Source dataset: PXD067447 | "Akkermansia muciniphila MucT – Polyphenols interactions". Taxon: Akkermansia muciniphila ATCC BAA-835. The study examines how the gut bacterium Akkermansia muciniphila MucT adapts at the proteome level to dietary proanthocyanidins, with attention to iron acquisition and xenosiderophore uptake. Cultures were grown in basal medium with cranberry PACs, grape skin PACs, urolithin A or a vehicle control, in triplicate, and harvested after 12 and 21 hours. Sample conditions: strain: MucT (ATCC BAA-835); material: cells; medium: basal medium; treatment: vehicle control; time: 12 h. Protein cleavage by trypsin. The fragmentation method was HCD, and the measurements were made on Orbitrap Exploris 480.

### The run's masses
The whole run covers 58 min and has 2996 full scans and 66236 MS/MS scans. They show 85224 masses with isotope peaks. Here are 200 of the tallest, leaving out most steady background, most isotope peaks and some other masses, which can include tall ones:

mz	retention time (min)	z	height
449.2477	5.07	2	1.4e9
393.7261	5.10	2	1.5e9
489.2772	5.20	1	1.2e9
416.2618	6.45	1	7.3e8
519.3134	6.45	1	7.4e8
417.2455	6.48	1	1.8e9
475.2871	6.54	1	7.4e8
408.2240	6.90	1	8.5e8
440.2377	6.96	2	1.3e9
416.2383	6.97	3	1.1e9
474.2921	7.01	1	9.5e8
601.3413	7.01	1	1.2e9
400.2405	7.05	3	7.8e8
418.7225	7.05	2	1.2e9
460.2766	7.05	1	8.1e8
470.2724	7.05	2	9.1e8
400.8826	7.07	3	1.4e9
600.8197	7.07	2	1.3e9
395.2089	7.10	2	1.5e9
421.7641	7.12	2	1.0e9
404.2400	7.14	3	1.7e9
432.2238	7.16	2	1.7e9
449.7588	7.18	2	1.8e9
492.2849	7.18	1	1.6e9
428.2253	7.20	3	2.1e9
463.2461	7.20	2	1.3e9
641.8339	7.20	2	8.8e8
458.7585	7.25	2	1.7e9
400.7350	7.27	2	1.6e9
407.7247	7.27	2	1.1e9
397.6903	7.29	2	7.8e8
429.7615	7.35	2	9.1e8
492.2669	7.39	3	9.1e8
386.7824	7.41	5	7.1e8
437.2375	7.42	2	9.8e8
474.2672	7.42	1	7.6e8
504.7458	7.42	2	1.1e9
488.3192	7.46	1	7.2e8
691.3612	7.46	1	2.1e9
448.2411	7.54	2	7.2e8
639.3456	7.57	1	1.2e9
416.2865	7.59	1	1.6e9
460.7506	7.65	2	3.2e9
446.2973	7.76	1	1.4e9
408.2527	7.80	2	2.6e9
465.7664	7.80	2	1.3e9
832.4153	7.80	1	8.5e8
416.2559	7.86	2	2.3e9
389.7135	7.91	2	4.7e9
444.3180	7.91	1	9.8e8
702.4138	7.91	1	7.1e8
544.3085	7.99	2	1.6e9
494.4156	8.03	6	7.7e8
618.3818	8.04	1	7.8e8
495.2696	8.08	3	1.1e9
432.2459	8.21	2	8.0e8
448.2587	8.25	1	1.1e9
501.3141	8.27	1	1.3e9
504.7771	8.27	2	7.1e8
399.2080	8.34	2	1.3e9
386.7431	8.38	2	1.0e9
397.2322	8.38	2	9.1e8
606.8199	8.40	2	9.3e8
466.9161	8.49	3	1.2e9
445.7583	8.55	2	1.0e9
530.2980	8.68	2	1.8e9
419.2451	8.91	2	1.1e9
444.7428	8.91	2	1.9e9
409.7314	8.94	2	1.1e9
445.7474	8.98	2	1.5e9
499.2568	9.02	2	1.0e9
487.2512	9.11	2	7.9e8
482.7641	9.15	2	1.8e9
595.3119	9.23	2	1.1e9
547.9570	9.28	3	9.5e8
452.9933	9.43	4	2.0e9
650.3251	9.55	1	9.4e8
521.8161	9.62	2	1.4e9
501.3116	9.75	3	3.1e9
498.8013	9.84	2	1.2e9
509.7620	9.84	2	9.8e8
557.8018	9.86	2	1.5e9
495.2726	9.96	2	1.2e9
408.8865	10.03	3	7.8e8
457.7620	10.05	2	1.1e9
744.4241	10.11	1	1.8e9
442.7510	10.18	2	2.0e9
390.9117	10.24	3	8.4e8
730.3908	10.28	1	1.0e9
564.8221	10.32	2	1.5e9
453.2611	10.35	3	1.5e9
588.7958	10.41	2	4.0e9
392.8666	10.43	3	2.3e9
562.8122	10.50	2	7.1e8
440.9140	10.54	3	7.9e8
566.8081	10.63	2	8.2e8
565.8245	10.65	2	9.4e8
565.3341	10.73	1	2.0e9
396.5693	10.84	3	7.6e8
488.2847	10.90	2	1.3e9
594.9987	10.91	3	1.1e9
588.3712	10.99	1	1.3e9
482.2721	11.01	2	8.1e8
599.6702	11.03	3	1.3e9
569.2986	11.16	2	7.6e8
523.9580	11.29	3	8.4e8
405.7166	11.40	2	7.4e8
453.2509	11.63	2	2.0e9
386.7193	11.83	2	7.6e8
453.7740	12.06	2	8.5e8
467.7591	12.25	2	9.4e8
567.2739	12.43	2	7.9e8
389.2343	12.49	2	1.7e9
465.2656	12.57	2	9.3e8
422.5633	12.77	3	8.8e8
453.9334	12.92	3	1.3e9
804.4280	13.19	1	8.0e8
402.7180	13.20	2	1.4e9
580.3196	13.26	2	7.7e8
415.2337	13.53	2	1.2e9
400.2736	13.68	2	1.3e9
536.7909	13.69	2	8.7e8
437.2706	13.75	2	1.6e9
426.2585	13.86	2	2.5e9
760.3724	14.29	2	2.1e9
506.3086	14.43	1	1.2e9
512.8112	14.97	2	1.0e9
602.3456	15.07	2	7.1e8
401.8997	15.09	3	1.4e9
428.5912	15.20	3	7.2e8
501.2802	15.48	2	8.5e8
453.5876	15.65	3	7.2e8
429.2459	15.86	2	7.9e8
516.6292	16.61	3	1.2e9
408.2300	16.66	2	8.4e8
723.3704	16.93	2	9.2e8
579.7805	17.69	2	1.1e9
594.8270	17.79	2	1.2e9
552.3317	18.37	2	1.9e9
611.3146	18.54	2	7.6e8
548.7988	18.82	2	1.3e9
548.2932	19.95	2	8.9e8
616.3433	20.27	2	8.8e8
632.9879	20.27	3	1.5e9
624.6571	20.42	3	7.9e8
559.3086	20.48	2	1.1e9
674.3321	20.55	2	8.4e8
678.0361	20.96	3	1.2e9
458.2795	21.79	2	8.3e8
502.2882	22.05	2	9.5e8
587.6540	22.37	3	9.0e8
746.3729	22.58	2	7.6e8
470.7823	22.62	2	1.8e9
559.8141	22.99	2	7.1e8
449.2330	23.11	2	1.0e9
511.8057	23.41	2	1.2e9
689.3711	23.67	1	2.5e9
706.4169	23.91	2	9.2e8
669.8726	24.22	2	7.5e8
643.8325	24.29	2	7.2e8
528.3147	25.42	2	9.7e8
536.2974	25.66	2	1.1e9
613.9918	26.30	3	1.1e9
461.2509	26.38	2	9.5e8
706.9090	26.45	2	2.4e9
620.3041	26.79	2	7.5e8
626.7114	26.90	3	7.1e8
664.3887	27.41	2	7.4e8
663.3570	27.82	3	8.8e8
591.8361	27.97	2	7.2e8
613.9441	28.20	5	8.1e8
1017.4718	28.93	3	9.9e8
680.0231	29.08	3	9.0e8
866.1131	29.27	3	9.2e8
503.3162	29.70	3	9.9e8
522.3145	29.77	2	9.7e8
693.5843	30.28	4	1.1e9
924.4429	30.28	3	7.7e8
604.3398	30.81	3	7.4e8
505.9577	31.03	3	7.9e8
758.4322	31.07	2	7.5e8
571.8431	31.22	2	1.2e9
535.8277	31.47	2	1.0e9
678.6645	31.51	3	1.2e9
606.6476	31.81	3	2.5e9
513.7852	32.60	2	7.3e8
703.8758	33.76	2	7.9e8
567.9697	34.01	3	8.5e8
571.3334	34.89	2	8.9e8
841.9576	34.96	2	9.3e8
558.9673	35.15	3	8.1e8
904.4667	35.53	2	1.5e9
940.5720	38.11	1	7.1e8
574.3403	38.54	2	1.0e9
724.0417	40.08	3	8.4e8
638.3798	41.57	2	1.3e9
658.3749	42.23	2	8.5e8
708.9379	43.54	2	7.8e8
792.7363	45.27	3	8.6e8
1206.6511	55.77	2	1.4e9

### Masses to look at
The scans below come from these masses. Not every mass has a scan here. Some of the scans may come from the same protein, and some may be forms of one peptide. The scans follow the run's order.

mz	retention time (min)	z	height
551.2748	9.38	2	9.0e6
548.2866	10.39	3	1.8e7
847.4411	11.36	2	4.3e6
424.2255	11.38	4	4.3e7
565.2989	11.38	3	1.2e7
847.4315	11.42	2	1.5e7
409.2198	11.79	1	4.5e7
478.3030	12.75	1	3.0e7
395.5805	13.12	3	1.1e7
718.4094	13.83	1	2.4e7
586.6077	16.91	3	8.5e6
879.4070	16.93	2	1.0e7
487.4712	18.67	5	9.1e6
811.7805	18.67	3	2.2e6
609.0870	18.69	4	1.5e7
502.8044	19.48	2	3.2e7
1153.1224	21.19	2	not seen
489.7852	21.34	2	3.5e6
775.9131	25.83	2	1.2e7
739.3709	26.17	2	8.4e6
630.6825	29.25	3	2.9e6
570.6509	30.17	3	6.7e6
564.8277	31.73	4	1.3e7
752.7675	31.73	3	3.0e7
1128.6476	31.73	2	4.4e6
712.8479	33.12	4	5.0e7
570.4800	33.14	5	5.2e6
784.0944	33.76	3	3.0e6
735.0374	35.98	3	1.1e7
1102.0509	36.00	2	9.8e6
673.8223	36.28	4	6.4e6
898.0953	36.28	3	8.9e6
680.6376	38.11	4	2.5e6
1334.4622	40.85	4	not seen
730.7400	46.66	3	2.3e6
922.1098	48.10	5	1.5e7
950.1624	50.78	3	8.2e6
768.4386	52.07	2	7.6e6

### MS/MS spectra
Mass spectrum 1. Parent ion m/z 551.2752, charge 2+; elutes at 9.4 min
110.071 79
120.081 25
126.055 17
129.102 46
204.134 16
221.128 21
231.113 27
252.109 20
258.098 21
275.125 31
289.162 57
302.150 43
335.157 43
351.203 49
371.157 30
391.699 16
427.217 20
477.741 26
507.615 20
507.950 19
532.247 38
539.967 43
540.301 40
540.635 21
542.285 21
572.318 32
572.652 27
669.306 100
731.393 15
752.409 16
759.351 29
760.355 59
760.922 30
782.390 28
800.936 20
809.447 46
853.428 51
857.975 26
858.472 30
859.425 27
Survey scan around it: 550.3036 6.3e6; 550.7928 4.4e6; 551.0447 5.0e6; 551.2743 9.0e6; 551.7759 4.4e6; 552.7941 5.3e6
Assigned peaks: 289.16 y2; 532.25 y4; 669.31 y5; 335.16 y5++; 782.39 y6; 391.70 y6++; 853.43 y7; 427.22 y7++; 477.74 y8++; 231.11 b2-H2O; 302.15 b3-H2O; 221.13 a2; 110.07 immonium H; 120.08 immonium F
Top hit: FTAIHQDNR, confident

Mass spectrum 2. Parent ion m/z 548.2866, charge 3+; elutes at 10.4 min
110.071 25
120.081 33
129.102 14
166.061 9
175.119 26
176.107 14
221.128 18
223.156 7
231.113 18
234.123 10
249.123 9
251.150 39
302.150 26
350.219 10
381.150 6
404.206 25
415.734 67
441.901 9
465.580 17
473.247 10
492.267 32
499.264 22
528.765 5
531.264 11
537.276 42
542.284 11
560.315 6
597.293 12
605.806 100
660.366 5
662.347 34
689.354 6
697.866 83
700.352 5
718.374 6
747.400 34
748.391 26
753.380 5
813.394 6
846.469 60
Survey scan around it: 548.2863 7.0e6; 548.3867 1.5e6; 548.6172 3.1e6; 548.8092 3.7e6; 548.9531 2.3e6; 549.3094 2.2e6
Compared with scan 1, this peptide measures about 541.30 Da heavier. Moved by the same mass, divided by the ion's charge: that scan's y5++ to 605.81 (y11++ here), y6++ to 662.35 (y12++ here), y7++ to 697.87 (y13++ here), y8++ to 748.39 (y14++ here).
Assigned peaks: 175.12 y1; 560.32 y6; 415.73 y8++; 473.25 y9++; 537.28 y10++; 605.81 y11++; 662.35 y12++; 441.90 y12+++; 697.87 y13++; 465.58 y13+++; 748.39 y14++; 499.26 y14+++; 249.12 b2; 813.39 b7; 528.77 y10-NH3++; 597.29 y11-NH3++; 689.35 y13-NH3++; 231.11 b2-H2O; 302.15 b3-H2O; 221.13 a2; 542.28 prec-H2O+++; 223.16 internal IH-CO; 251.15 internal IH; 381.15 internal HQD; 110.07 immonium H; 120.08 immonium F
Top hit: FTAIHQDNRGVSAAR, confident

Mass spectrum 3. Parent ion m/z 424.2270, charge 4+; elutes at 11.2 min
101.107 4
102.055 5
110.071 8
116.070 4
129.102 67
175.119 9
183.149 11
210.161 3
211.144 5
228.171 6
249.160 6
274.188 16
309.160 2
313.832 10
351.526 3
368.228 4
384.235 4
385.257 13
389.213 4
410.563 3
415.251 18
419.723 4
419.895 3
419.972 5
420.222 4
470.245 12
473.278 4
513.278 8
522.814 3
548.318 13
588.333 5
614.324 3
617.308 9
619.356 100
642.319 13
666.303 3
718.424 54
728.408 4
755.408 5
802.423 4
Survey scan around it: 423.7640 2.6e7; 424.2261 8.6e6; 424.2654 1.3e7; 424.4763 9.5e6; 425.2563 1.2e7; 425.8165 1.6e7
Assigned peaks: 175.12 y1; 274.19 y2; 389.21 y3; 617.31 y5; 309.16 y5++; 802.42 y7; 470.25 y8++; 313.83 y8+++; 351.53 y9+++; 384.24 b3; 513.28 b4; 642.32 b5; 755.41 b6; 614.32 a5; 419.72 prec-H2O++++; 419.97 prec-NH3++++; 101.11 immonium K; 102.06 immonium E; 110.07 immonium H; 420.22 prec-NH3++++ isotope
Top hit: RLNEEIHGKPMDVR, confident
Probably mixed in: KVAYPIR [z=2] - 228.17 b2; 385.26 y3; 548.32 y4; 619.36 y5; 718.42 y6

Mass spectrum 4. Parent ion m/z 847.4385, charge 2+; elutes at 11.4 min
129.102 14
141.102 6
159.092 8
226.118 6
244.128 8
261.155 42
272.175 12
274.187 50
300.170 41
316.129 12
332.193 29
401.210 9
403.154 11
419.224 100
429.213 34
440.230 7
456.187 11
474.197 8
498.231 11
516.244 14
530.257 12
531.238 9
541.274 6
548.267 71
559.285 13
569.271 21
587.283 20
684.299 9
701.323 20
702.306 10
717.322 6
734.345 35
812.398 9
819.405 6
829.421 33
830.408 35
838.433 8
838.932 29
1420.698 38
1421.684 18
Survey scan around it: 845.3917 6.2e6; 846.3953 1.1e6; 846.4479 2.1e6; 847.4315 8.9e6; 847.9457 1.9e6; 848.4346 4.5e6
Assigned peaks: 274.19 y2; 1420.70 b12; 838.43 prec-H2O++; 838.93 prec-NH3++
Top hit: RLNEEIHGKPMDVR, tentative

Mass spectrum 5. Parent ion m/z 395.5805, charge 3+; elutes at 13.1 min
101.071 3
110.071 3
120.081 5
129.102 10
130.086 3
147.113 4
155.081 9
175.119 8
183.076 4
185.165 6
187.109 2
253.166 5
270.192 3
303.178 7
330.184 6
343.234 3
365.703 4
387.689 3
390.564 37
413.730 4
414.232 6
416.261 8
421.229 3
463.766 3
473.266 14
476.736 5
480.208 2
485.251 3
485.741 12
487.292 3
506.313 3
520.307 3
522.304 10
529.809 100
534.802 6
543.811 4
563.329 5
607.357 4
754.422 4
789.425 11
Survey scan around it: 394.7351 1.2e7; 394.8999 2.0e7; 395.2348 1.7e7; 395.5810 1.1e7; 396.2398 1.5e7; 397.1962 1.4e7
Assigned peaks: 147.11 y1; 343.23 y3; 129.10 y1-H2O; 130.09 y1-NH3; 185.17 a2
Top hit: VIVDKSTVPVK, tentative

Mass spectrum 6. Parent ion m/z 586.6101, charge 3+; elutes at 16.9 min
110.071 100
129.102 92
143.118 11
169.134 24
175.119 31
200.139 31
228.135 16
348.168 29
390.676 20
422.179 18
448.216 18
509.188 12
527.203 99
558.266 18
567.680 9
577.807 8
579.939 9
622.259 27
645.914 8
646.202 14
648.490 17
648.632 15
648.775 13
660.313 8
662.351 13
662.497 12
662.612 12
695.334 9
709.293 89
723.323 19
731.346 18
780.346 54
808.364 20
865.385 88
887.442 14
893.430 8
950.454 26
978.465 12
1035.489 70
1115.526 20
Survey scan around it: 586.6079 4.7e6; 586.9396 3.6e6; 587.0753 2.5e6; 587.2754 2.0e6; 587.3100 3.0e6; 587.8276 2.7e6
Assigned peaks: 175.12 y1; 660.31 y6; 731.35 y7; 887.44 y9; 1115.53 y11; 558.27 y11++; 228.14 b2; 723.32 b8-NH3; 200.14 a2; 110.07 immonium H
Top hit: NLGEAGTPMGVASSSSHR, fairly confident

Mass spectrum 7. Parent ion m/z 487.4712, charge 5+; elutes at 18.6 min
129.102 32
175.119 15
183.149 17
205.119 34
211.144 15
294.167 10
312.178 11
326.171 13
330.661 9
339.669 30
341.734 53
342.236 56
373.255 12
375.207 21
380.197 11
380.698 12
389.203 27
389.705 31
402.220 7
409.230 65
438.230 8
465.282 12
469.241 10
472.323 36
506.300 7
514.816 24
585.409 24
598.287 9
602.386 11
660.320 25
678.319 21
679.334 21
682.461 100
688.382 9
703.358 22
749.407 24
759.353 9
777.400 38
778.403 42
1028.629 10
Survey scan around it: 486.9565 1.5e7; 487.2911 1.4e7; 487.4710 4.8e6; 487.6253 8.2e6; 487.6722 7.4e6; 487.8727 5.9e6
Assigned peaks: 175.12 y1; 312.18 y2; 409.23 y3; 205.12 y3++; 598.29 y10++; 703.36 y12++; 469.24 y12+++; 465.28 b8++; 1028.63 b9; 514.82 b9++; 506.30 b9-NH3++; 326.17 internal PLD
Top hit: KIASRPYIVPLDEKEEGVPHR, fairly confident
Probably mixed in: HRPGETVPLVVVR [z=3] - 294.17 b2; 373.26 y3; 472.32 y4; 585.41 y5; 682.46 y6; 777.40 b7

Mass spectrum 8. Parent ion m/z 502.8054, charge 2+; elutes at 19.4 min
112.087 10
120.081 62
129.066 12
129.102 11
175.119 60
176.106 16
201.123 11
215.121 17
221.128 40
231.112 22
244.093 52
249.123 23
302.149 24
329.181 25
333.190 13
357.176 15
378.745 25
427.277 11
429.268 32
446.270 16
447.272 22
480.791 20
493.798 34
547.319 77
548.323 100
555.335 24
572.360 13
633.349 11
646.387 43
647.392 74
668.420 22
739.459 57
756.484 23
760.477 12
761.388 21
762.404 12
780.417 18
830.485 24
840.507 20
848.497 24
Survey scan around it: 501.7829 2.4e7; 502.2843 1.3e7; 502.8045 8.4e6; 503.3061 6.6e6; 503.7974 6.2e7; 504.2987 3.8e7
Assigned peaks: 175.12 y1; 572.36 y4; 756.48 y6; 378.75 y6++; 429.27 y7++; 249.12 b2; 830.49 b7; 427.28 y3-NH3; 555.34 y4-NH3; 668.42 y5-NH3; 739.46 y6-NH3; 840.51 y7-NH3; 231.11 b2-H2O; 302.15 b3-H2O; 221.13 a2; 493.80 prec-H2O++; 112.09 immonium R-NH3; 120.08 immonium F
Top hit: FTALQLRR, confident

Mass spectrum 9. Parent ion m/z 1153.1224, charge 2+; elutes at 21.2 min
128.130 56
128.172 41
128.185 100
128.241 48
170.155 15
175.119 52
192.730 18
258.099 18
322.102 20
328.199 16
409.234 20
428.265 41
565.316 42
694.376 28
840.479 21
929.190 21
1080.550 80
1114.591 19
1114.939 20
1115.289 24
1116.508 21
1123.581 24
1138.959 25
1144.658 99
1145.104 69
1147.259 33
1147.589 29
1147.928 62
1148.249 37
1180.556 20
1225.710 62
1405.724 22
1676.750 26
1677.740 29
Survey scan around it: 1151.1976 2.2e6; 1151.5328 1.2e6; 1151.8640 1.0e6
Assigned peaks: 175.12 y1; 409.23 y3; 565.32 y5; 694.38 y6; 1080.55 y9; 1405.72 y12; 428.27 b4; 1225.71 b11
Top hit: IASRPYIVPLDEKEEGVPHR, fairly confident

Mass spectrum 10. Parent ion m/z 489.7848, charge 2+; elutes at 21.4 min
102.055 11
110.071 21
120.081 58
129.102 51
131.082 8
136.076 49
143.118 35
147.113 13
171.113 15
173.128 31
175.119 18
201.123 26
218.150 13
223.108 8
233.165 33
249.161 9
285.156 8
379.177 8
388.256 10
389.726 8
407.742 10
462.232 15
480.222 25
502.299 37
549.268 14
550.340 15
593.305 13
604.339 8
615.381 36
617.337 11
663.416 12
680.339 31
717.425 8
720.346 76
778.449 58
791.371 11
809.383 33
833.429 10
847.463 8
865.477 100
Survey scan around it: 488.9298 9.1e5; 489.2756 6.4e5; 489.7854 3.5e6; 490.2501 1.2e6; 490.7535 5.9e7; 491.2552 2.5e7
Assigned peaks: 147.11 y1; 218.15 y2; 388.26 y4; 502.30 y5; 615.38 y6; 778.45 y7; 389.73 y7++; 865.48 y8; 201.12 b2; 129.10 y1-H2O; 847.46 y8-H2O; 173.13 a2; 143.12 internal AV-CO; 171.11 internal AV; 285.16 internal NAV; 462.23 internal YINA; 136.08 immonium Y
Top hit: ISYINAVAK, confident

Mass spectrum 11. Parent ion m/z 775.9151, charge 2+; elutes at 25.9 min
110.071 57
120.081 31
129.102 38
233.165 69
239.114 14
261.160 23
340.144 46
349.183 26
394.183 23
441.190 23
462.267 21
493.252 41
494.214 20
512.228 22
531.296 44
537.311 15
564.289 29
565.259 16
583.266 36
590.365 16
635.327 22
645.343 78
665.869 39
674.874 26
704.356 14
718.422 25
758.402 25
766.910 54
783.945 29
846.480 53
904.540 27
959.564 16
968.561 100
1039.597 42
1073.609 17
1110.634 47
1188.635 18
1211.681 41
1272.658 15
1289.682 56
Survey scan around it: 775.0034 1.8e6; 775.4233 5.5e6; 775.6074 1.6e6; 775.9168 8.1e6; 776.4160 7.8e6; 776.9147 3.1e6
Assigned peaks: 531.30 y5; 645.34 y6; 968.56 y9; 1039.60 y10; 1110.63 y11; 1211.68 y12; 674.87 y13++; 340.14 b3; 441.19 b4; 512.23 b5; 583.27 b6; 129.10 y1-H2O; 665.87 y13-H2O++; 494.21 b5-H2O; 565.26 b6-H2O; 766.91 prec-H2O++; 239.11 internal HT; 110.07 immonium H
Top hit: AMHTAAPILNPMGVK, confident

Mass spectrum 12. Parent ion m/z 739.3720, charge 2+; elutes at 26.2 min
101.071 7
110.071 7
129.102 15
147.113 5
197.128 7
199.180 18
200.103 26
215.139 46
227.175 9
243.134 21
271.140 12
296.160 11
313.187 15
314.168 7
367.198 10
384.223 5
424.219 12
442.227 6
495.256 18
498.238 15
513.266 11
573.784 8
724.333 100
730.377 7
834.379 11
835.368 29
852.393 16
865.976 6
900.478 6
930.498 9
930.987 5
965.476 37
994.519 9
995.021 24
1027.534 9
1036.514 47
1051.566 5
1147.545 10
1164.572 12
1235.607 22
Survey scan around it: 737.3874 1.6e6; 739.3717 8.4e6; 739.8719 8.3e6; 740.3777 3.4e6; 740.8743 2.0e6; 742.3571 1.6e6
Assigned peaks: 147.11 y1; 367.20 y3; 498.24 y4; 724.33 y6; 852.39 y7; 965.48 y8; 1036.51 y9; 1164.57 y10; 1235.61 y11; 243.13 b2; 314.17 b3; 442.23 b4; 513.27 b5; 129.10 y1-H2O; 834.38 y7-H2O; 835.37 y7-NH3; 1147.55 y10-NH3; 573.78 y10-H2O++; 296.16 b3-H2O; 424.22 b4-H2O; 495.26 b5-H2O; 215.14 a2; 200.10 internal AQ; 271.14 internal AQA; 313.19 internal IAQ; 384.22 internal IAQA; 101.07 immonium Q
Top hit: EIAQALQPEMGYK, confident

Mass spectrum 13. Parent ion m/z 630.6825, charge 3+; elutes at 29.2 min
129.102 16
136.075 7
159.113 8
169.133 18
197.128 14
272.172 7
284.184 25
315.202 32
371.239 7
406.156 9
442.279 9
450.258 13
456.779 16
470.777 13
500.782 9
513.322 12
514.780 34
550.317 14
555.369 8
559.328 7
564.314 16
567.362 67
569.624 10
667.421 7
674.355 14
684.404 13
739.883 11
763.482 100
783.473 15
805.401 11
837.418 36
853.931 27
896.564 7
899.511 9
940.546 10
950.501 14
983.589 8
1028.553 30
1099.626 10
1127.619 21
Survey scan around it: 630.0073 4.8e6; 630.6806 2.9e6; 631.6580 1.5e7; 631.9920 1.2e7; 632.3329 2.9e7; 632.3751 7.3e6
Assigned peaks: 315.20 y3; 559.33 y5; 674.36 y6; 837.42 y7; 950.50 y8; 940.55 b9; 470.78 b9++; 129.10 y1-H2O; 136.08 immonium Y
Top hit: SSVKKEPALIYDMLPAK, fairly confident
Probably mixed in: KFRIPAADEVPVPVVPR [z=3] - 272.17 y2; 371.24 y3; 567.36 y5; 763.48 y7; 899.51 b8; 1028.55 b9; 1127.62 b10

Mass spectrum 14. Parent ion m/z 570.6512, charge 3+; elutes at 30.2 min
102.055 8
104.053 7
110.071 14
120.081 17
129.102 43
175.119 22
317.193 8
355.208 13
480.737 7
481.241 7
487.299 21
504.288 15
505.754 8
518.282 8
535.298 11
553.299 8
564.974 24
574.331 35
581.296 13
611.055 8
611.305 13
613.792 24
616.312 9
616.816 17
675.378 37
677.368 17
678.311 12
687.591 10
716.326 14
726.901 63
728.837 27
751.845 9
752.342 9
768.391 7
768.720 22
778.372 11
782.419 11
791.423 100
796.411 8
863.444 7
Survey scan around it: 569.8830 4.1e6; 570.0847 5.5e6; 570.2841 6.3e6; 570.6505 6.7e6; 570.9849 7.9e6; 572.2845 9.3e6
Assigned peaks: 175.12 y1; 317.19 y3; 487.30 y5; 574.33 y6; 675.38 y7; 677.37 y12++; 726.90 y13++; 791.42 y14++; 518.28 b8++; 782.42 y14-H2O++; 564.97 prec-NH3+++; 102.06 immonium E; 120.08 immonium F
Top hit: KEVFRDFLTSGLAAR, confident

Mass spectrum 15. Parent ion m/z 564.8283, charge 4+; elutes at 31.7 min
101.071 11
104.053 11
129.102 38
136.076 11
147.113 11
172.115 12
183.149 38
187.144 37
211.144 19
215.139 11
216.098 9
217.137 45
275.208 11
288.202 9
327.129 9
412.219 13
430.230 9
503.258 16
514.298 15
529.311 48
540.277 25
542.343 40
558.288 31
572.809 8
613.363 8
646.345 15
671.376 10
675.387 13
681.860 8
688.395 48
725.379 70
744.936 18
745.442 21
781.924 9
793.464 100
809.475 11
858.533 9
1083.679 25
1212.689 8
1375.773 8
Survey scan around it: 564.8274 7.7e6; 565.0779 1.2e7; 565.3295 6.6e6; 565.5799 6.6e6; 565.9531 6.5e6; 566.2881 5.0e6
Assigned peaks: 147.11 y1; 275.21 y2; 745.44 y6; 858.53 y7; 1083.68 y9; 542.34 y9++; 1375.77 y11; 688.40 y11++; 744.94 y12++; 793.46 y13++; 529.31 y13+++; 215.14 b2; 430.23 b4; 558.29 b6; 671.38 b7; 129.10 y1-H2O; 412.22 b4-H2O; 540.28 b6-H2O; 187.14 a2; 183.15 internal IP-CO; 211.14 internal IP; 216.10 internal QS; 101.07 immonium Q; 136.08 immonium Y
Top hit: TLQSGAIPIYEPKLEELVKK, confident

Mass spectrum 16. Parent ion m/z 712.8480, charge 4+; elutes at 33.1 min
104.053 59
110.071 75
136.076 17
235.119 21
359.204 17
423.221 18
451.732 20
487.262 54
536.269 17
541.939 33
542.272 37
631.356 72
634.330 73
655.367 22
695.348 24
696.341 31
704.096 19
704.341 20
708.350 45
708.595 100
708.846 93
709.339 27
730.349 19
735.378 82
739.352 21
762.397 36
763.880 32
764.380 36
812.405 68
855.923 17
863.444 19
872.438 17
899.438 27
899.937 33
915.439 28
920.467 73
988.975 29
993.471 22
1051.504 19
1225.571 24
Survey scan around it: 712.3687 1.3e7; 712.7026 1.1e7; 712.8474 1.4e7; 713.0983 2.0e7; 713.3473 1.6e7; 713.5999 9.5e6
Assigned peaks: 359.20 y3; 487.26 y5; 634.33 y6; 735.38 y7; 872.44 y8; 695.35 y12++; 763.88 y13++; 812.41 y14++; 541.94 y14+++; 855.92 y15++; 899.44 y16++; 993.47 y18++; 631.36 b5; 762.40 b6; 863.44 b7; 920.47 b8; 1051.50 b9; 1225.57 b11; 730.35 b13++; 915.44 b16++; 988.98 b17++; 423.22 b7-H2O++; 451.73 b8-H2O++; 708.35 prec-H2O++++; 708.60 prec-NH3++++; 235.12 internal PH; 104.05 immonium M; 110.07 immonium H; 542.27 y14+++ isotope; 708.85 prec-NH3++++ isotope; 764.38 y13++ isotope; 899.94 y16++ isotope
Top hit: RVLFDMTGMSSPHLEQFHTFGAPSR, confident

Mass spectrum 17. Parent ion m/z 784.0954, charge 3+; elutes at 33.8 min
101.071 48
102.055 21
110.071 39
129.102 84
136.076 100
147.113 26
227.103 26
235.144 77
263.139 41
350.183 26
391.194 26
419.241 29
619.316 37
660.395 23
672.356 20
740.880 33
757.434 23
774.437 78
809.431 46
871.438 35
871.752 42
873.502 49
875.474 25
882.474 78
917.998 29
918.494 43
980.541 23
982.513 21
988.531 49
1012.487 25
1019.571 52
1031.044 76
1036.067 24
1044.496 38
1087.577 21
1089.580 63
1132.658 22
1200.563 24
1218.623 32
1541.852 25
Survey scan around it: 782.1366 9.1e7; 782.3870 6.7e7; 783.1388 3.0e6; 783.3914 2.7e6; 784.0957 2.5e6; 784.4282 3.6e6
Assigned peaks: 147.11 y1; 660.40 y6; 774.44 y7; 873.50 y8; 988.53 y9; 1089.58 y10; 1218.62 y11; 1541.85 y14; 875.47 y16++; 980.54 y18++; 263.14 b2; 391.19 b3; 809.43 b7; 1019.57 b9; 1132.66 b10; 129.10 y1-H2O; 1036.07 y19-NH3++; 235.14 a2; 419.24 internal PIHA; 101.07 immonium Q; 102.06 immonium E; 110.07 immonium H; 136.08 immonium Y
Top hit: VYQPIHAPILETDVNSAELIK, confident

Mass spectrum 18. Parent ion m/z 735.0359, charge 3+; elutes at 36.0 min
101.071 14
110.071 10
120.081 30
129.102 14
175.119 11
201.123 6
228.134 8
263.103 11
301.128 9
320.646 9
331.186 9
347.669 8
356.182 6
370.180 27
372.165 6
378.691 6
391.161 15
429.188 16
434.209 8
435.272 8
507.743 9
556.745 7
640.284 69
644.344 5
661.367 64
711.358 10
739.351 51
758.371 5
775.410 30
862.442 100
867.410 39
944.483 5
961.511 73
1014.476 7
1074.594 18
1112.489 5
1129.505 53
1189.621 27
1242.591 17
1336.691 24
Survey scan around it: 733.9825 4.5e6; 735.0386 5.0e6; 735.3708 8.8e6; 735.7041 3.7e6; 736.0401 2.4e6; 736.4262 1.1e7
Assigned peaks: 175.12 y1; 435.27 y3; 661.37 y5; 331.19 y5++; 775.41 y6; 862.44 y7; 961.51 y8; 1074.59 y9; 1189.62 y10; 1336.69 y11; 301.13 b2; 372.17 b3; 429.19 b4; 640.28 b6; 320.65 b6++; 739.35 b7; 370.18 b7++; 867.41 b8; 434.21 b8++; 1014.48 b9; 507.74 b9++; 1129.51 b10; 1242.59 b11; 644.34 y5-NH3; 944.48 y8-NH3; 1112.49 b10-NH3; 556.75 b10-NH3++; 711.36 a7; 228.13 internal VQ; 263.10 internal FD; 391.16 internal QFD; 101.07 immonium Q; 110.07 immonium H; 120.08 immonium F
Top hit: HYAGPNVQFDIVSNPEFLR, confident

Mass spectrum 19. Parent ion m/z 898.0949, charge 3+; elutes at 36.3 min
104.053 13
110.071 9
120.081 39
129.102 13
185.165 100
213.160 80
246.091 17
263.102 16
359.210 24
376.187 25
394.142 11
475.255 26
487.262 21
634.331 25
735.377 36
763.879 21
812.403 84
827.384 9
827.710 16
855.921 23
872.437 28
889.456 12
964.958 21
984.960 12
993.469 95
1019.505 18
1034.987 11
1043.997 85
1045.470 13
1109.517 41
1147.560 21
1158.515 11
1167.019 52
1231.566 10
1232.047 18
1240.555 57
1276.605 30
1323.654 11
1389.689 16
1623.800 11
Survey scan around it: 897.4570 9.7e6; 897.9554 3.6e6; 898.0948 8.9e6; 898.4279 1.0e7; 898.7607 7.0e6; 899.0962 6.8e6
Relative to scan 16, the neutral mass is about 156.10 Da lighter. The peaks in common include scan 16's y5, y6, y7, y8, y13++, y14++, y15++ and y18++. Shifted by that mass: scan 16's b5 to 475.26 (b4 here).
Assigned peaks: 487.26 y5; 634.33 y6; 735.38 y7; 872.44 y8; 1019.51 y9; 1147.56 y10; 1276.61 y11; 1389.69 y12; 763.88 y13++; 1623.80 y14; 812.40 y14++; 855.92 y15++; 964.96 y17++; 993.47 y18++; 1044.00 y19++; 1109.52 y20++; 1167.02 y21++; 1240.56 y22++; 213.16 b2; 475.26 b4; 984.96 y18-NH3++; 1034.99 y19-H2O++; 1232.05 y22-NH3++; 185.17 a2; 263.10 internal FD; 376.19 internal LFD; 394.14 internal FDM; 104.05 immonium M; 110.07 immonium H; 120.08 immonium F
Top hit: VLFDMTGMSSPHLEQFHTFGAPSR, confident

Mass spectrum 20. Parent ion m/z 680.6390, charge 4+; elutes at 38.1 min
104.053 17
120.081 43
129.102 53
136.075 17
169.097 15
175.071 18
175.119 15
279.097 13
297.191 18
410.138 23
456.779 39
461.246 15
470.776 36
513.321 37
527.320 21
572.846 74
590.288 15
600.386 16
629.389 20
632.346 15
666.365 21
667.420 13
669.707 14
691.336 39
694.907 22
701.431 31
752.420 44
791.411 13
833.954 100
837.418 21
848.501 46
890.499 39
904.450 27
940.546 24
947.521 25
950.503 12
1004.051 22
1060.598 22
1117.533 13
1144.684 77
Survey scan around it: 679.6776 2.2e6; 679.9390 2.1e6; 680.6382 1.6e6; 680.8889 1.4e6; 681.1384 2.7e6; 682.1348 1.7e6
Against scan 13, the neutral mass is about 829.50 Da heavier. Shared peaks include scan 13's b9 and b9++. Moved by the same mass: scan 13's y3 to 1144.68 (y10 here).
Assigned peaks: 175.12 y1; 600.39 y5; 701.43 y6; 848.50 y7; 1144.68 y10; 572.85 y10++; 629.39 y11++; 694.91 y12++; 752.42 y13++; 833.95 y14++; 890.50 y15++; 175.07 b2; 940.55 b9; 470.78 b9++; 527.32 b10++; 666.37 b12++; 169.10 internal PA; 279.10 internal YD; 297.19 internal PAK; 410.14 internal YDM; 104.05 immonium M; 120.08 immonium F; 136.08 immonium Y
Top hit: SSVKKEPALIYDMLPAKFTALQLR, fairly confident

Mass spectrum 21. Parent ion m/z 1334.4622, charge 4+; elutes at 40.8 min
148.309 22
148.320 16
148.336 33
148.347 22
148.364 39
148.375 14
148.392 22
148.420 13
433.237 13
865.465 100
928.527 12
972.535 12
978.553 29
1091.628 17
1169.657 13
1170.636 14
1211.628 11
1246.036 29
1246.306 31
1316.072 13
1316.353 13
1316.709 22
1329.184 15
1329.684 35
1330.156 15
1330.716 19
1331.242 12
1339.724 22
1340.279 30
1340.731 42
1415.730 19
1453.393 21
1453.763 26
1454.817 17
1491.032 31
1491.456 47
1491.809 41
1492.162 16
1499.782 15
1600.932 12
Assigned peaks: -
Top hit: no confident match

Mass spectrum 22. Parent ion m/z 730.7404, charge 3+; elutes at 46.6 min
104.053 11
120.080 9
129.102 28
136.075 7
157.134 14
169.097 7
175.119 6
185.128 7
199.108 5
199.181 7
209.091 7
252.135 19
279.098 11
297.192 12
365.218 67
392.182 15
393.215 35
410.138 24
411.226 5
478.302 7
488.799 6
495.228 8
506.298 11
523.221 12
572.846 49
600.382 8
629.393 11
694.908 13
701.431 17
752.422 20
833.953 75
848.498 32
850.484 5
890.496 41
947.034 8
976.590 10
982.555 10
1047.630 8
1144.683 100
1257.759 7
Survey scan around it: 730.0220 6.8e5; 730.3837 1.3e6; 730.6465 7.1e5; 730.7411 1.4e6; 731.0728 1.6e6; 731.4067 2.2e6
Compared with scan 20, the neutral mass is about 529.33 Da lighter. Recurring here: scan 20's y7, y10, y10++, y11++, y12++, y13++, y14++ and y15++. Shifted by that mass: that scan's b9 to 411.23 (b4 here).
Assigned peaks: 175.12 y1; 600.38 y5; 701.43 y6; 848.50 y7; 976.59 y8; 488.80 y8++; 1047.63 y9; 1144.68 y10; 572.85 y10++; 1257.76 y11; 629.39 y11++; 694.91 y12++; 752.42 y13++; 833.95 y14++; 890.50 y15++; 947.03 y16++; 982.56 y17++; 411.23 b4; 209.09 b2-H2O; 393.22 b4-H2O; 506.30 b5-H2O; 199.11 a2; 157.13 internal AL-CO; 169.10 internal PA; 185.13 internal AL; 279.10 internal YD; 297.19 internal PAK; 392.18 internal IYD; 410.14 internal YDM; 523.22 internal IYDM; 104.05 immonium M; 120.08 immonium F; 136.08 immonium Y
Top hit: EPALIYDMLPAKFTALQLR, confident

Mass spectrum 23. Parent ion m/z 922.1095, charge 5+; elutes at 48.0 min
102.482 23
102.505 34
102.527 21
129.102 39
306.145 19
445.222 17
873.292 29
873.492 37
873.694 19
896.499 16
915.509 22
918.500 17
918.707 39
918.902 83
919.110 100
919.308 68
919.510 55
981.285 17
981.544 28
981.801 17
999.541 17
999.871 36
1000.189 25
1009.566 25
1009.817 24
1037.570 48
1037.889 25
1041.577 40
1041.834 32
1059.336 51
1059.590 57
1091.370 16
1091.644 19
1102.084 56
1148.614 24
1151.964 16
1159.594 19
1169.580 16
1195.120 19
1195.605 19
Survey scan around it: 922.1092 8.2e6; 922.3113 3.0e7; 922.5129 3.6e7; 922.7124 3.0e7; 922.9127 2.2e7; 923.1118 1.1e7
Assigned peaks: -
Top hit: not identified

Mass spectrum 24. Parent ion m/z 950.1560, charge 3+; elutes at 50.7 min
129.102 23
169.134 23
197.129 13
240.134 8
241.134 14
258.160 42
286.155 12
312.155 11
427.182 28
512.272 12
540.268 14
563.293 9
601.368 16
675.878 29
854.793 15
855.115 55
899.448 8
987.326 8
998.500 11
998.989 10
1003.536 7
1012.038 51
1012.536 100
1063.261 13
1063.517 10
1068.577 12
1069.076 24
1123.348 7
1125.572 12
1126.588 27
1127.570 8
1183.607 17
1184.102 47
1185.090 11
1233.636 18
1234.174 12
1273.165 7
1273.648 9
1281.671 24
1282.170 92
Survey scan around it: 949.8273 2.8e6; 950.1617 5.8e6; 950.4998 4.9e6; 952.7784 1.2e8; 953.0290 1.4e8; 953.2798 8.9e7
Assigned peaks: -
Top hit: none found

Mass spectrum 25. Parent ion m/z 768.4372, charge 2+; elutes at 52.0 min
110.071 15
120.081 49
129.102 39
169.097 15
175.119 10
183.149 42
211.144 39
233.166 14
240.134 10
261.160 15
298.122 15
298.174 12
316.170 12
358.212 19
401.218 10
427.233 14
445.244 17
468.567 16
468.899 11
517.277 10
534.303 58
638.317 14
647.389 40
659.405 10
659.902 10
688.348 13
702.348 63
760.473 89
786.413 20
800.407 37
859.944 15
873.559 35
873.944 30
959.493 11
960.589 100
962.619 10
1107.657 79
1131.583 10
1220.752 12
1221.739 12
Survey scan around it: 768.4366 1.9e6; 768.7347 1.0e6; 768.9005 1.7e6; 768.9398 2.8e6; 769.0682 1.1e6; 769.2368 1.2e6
Assigned peaks: 175.12 y1; 534.30 y4; 647.39 y5; 760.47 y6; 873.56 y7; 960.59 y8; 1107.66 y9; 1220.75 y10; 659.41 y11++; 517.28 y4-NH3; 298.12 b3-H2O; 183.15 internal PL-CO; 211.14 internal PL; 233.17 internal LF-CO; 261.16 internal LF; 358.21 internal PLF; 445.24 internal SPLF; 120.08 immonium F; 659.90 y11++ isotope
Top hit: MSPLFSIIIPVYR, confident

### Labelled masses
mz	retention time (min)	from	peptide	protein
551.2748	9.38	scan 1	FTAIHQDNR	Glycosyl transferase family 2 (B2UPM5)
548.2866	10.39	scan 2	FTAIHQDNRGVSAAR	Glycosyl transferase family 2 (B2UPM5)
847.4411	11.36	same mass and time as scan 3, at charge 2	RLNEEIHGKPMDVR	NUDIX hydrolase (B2UMR4)
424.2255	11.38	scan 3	RLNEEIHGKPMDVR	NUDIX hydrolase (B2UMR4)
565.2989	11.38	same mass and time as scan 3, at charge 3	RLNEEIHGKPMDVR	NUDIX hydrolase (B2UMR4)
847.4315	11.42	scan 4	RLNEEIHGKPMDVR (uncertain)	NUDIX hydrolase (B2UMR4), if the peptide is right
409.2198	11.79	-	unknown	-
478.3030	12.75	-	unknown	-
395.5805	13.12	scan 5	VIVDKSTVPVK (uncertain)	UDP-glucose 6-dehydrogenase (B2UKY4), if the peptide is right
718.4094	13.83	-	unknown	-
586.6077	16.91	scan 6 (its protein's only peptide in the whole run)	NLGEAGTPMGVASSSSHR	HAD-superfamily hydrolase, subfamily IA, variant 3 (B2UL57) (rests on one peptide)
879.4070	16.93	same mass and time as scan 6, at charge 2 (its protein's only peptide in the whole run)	NLGEAGTPMGVASSSSHR	HAD-superfamily hydrolase, subfamily IA, variant 3 (B2UL57) (rests on one peptide)
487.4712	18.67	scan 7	KIASRPYIVPLDEKEEGVPHR	NUDIX hydrolase (B2UMR4)
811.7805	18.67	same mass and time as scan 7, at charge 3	KIASRPYIVPLDEKEEGVPHR	NUDIX hydrolase (B2UMR4)
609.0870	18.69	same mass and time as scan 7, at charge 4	KIASRPYIVPLDEKEEGVPHR	NUDIX hydrolase (B2UMR4)
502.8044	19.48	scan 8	FTALQLRR	NUDIX hydrolase (B2UMR4)
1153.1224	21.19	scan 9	IASRPYIVPLDEKEEGVPHR	NUDIX hydrolase (B2UMR4)
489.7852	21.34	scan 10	ISYINAVAK	UDP-glucose 6-dehydrogenase (B2UKY4)
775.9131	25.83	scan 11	AMHTAAPILNPMGVK	UDP-glucose 6-dehydrogenase (B2UKY4)
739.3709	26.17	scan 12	EIAQALQPEMGYK	UDP-glucose 6-dehydrogenase (B2UKY4)
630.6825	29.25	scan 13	SSVKKEPALIYDMLPAK	NUDIX hydrolase (B2UMR4)
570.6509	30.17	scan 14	KEVFRDFLTSGLAAR	Glycosyl transferase family 2 (B2UPM5)
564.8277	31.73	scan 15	TLQSGAIPIYEPKLEELVKK	UDP-glucose 6-dehydrogenase (B2UKY4)
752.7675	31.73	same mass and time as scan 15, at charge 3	TLQSGAIPIYEPKLEELVKK	UDP-glucose 6-dehydrogenase (B2UKY4)
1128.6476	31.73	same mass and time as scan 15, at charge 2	TLQSGAIPIYEPKLEELVKK	UDP-glucose 6-dehydrogenase (B2UKY4)
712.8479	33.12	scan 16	RVLFDMTGMSSPHLEQFHTFGAPSR	NUDIX hydrolase (B2UMR4)
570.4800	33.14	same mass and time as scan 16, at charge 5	RVLFDMTGMSSPHLEQFHTFGAPSR	NUDIX hydrolase (B2UMR4)
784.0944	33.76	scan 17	VYQPIHAPILETDVNSAELIK	UDP-glucose 6-dehydrogenase (B2UKY4)
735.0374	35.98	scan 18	HYAGPNVQFDIVSNPEFLR	UDP-glucose 6-dehydrogenase (B2UKY4)
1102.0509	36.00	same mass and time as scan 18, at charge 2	HYAGPNVQFDIVSNPEFLR	UDP-glucose 6-dehydrogenase (B2UKY4)
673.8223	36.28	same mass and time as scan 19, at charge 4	VLFDMTGMSSPHLEQFHTFGAPSR	NUDIX hydrolase (B2UMR4)
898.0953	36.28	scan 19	VLFDMTGMSSPHLEQFHTFGAPSR	NUDIX hydrolase (B2UMR4)
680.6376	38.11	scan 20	SSVKKEPALIYDMLPAKFTALQLR	NUDIX hydrolase (B2UMR4)
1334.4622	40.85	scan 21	unknown	-
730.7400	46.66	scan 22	EPALIYDMLPAKFTALQLR	NUDIX hydrolase (B2UMR4)
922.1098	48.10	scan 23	unknown	-
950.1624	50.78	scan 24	unknown	-
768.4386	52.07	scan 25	MSPLFSIIIPVYR	Glycosyl transferase family 2 (B2UPM5)

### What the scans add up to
- Scans 1, 2, 14 and 25: 4 peptides of Glycosyl transferase family 2 (Amuc_2094, B2UPM5). These scans cover residues 1-13, 60-74 and 285-299 of its 334 residues.
- Scans 3, 7, 8, 9, 13, 16, 19, 20 and 22: 9 peptides of NUDIX hydrolase (Amuc_0278, B2UMR4). These scans cover residues 62-86, 159-196 and 201-221 of its 240 residues. Scan 4 may belong here too.
- Scans 10, 11, 12, 15, 17 and 18: 6 peptides of UDP-glucose 6-dehydrogenase (Amuc_1435, B2UKY4). These scans cover residues 38-57, 105-117, 139-157, 187-207, 218-226 and 355-369 of its 440 residues. Scan 5 may belong here too.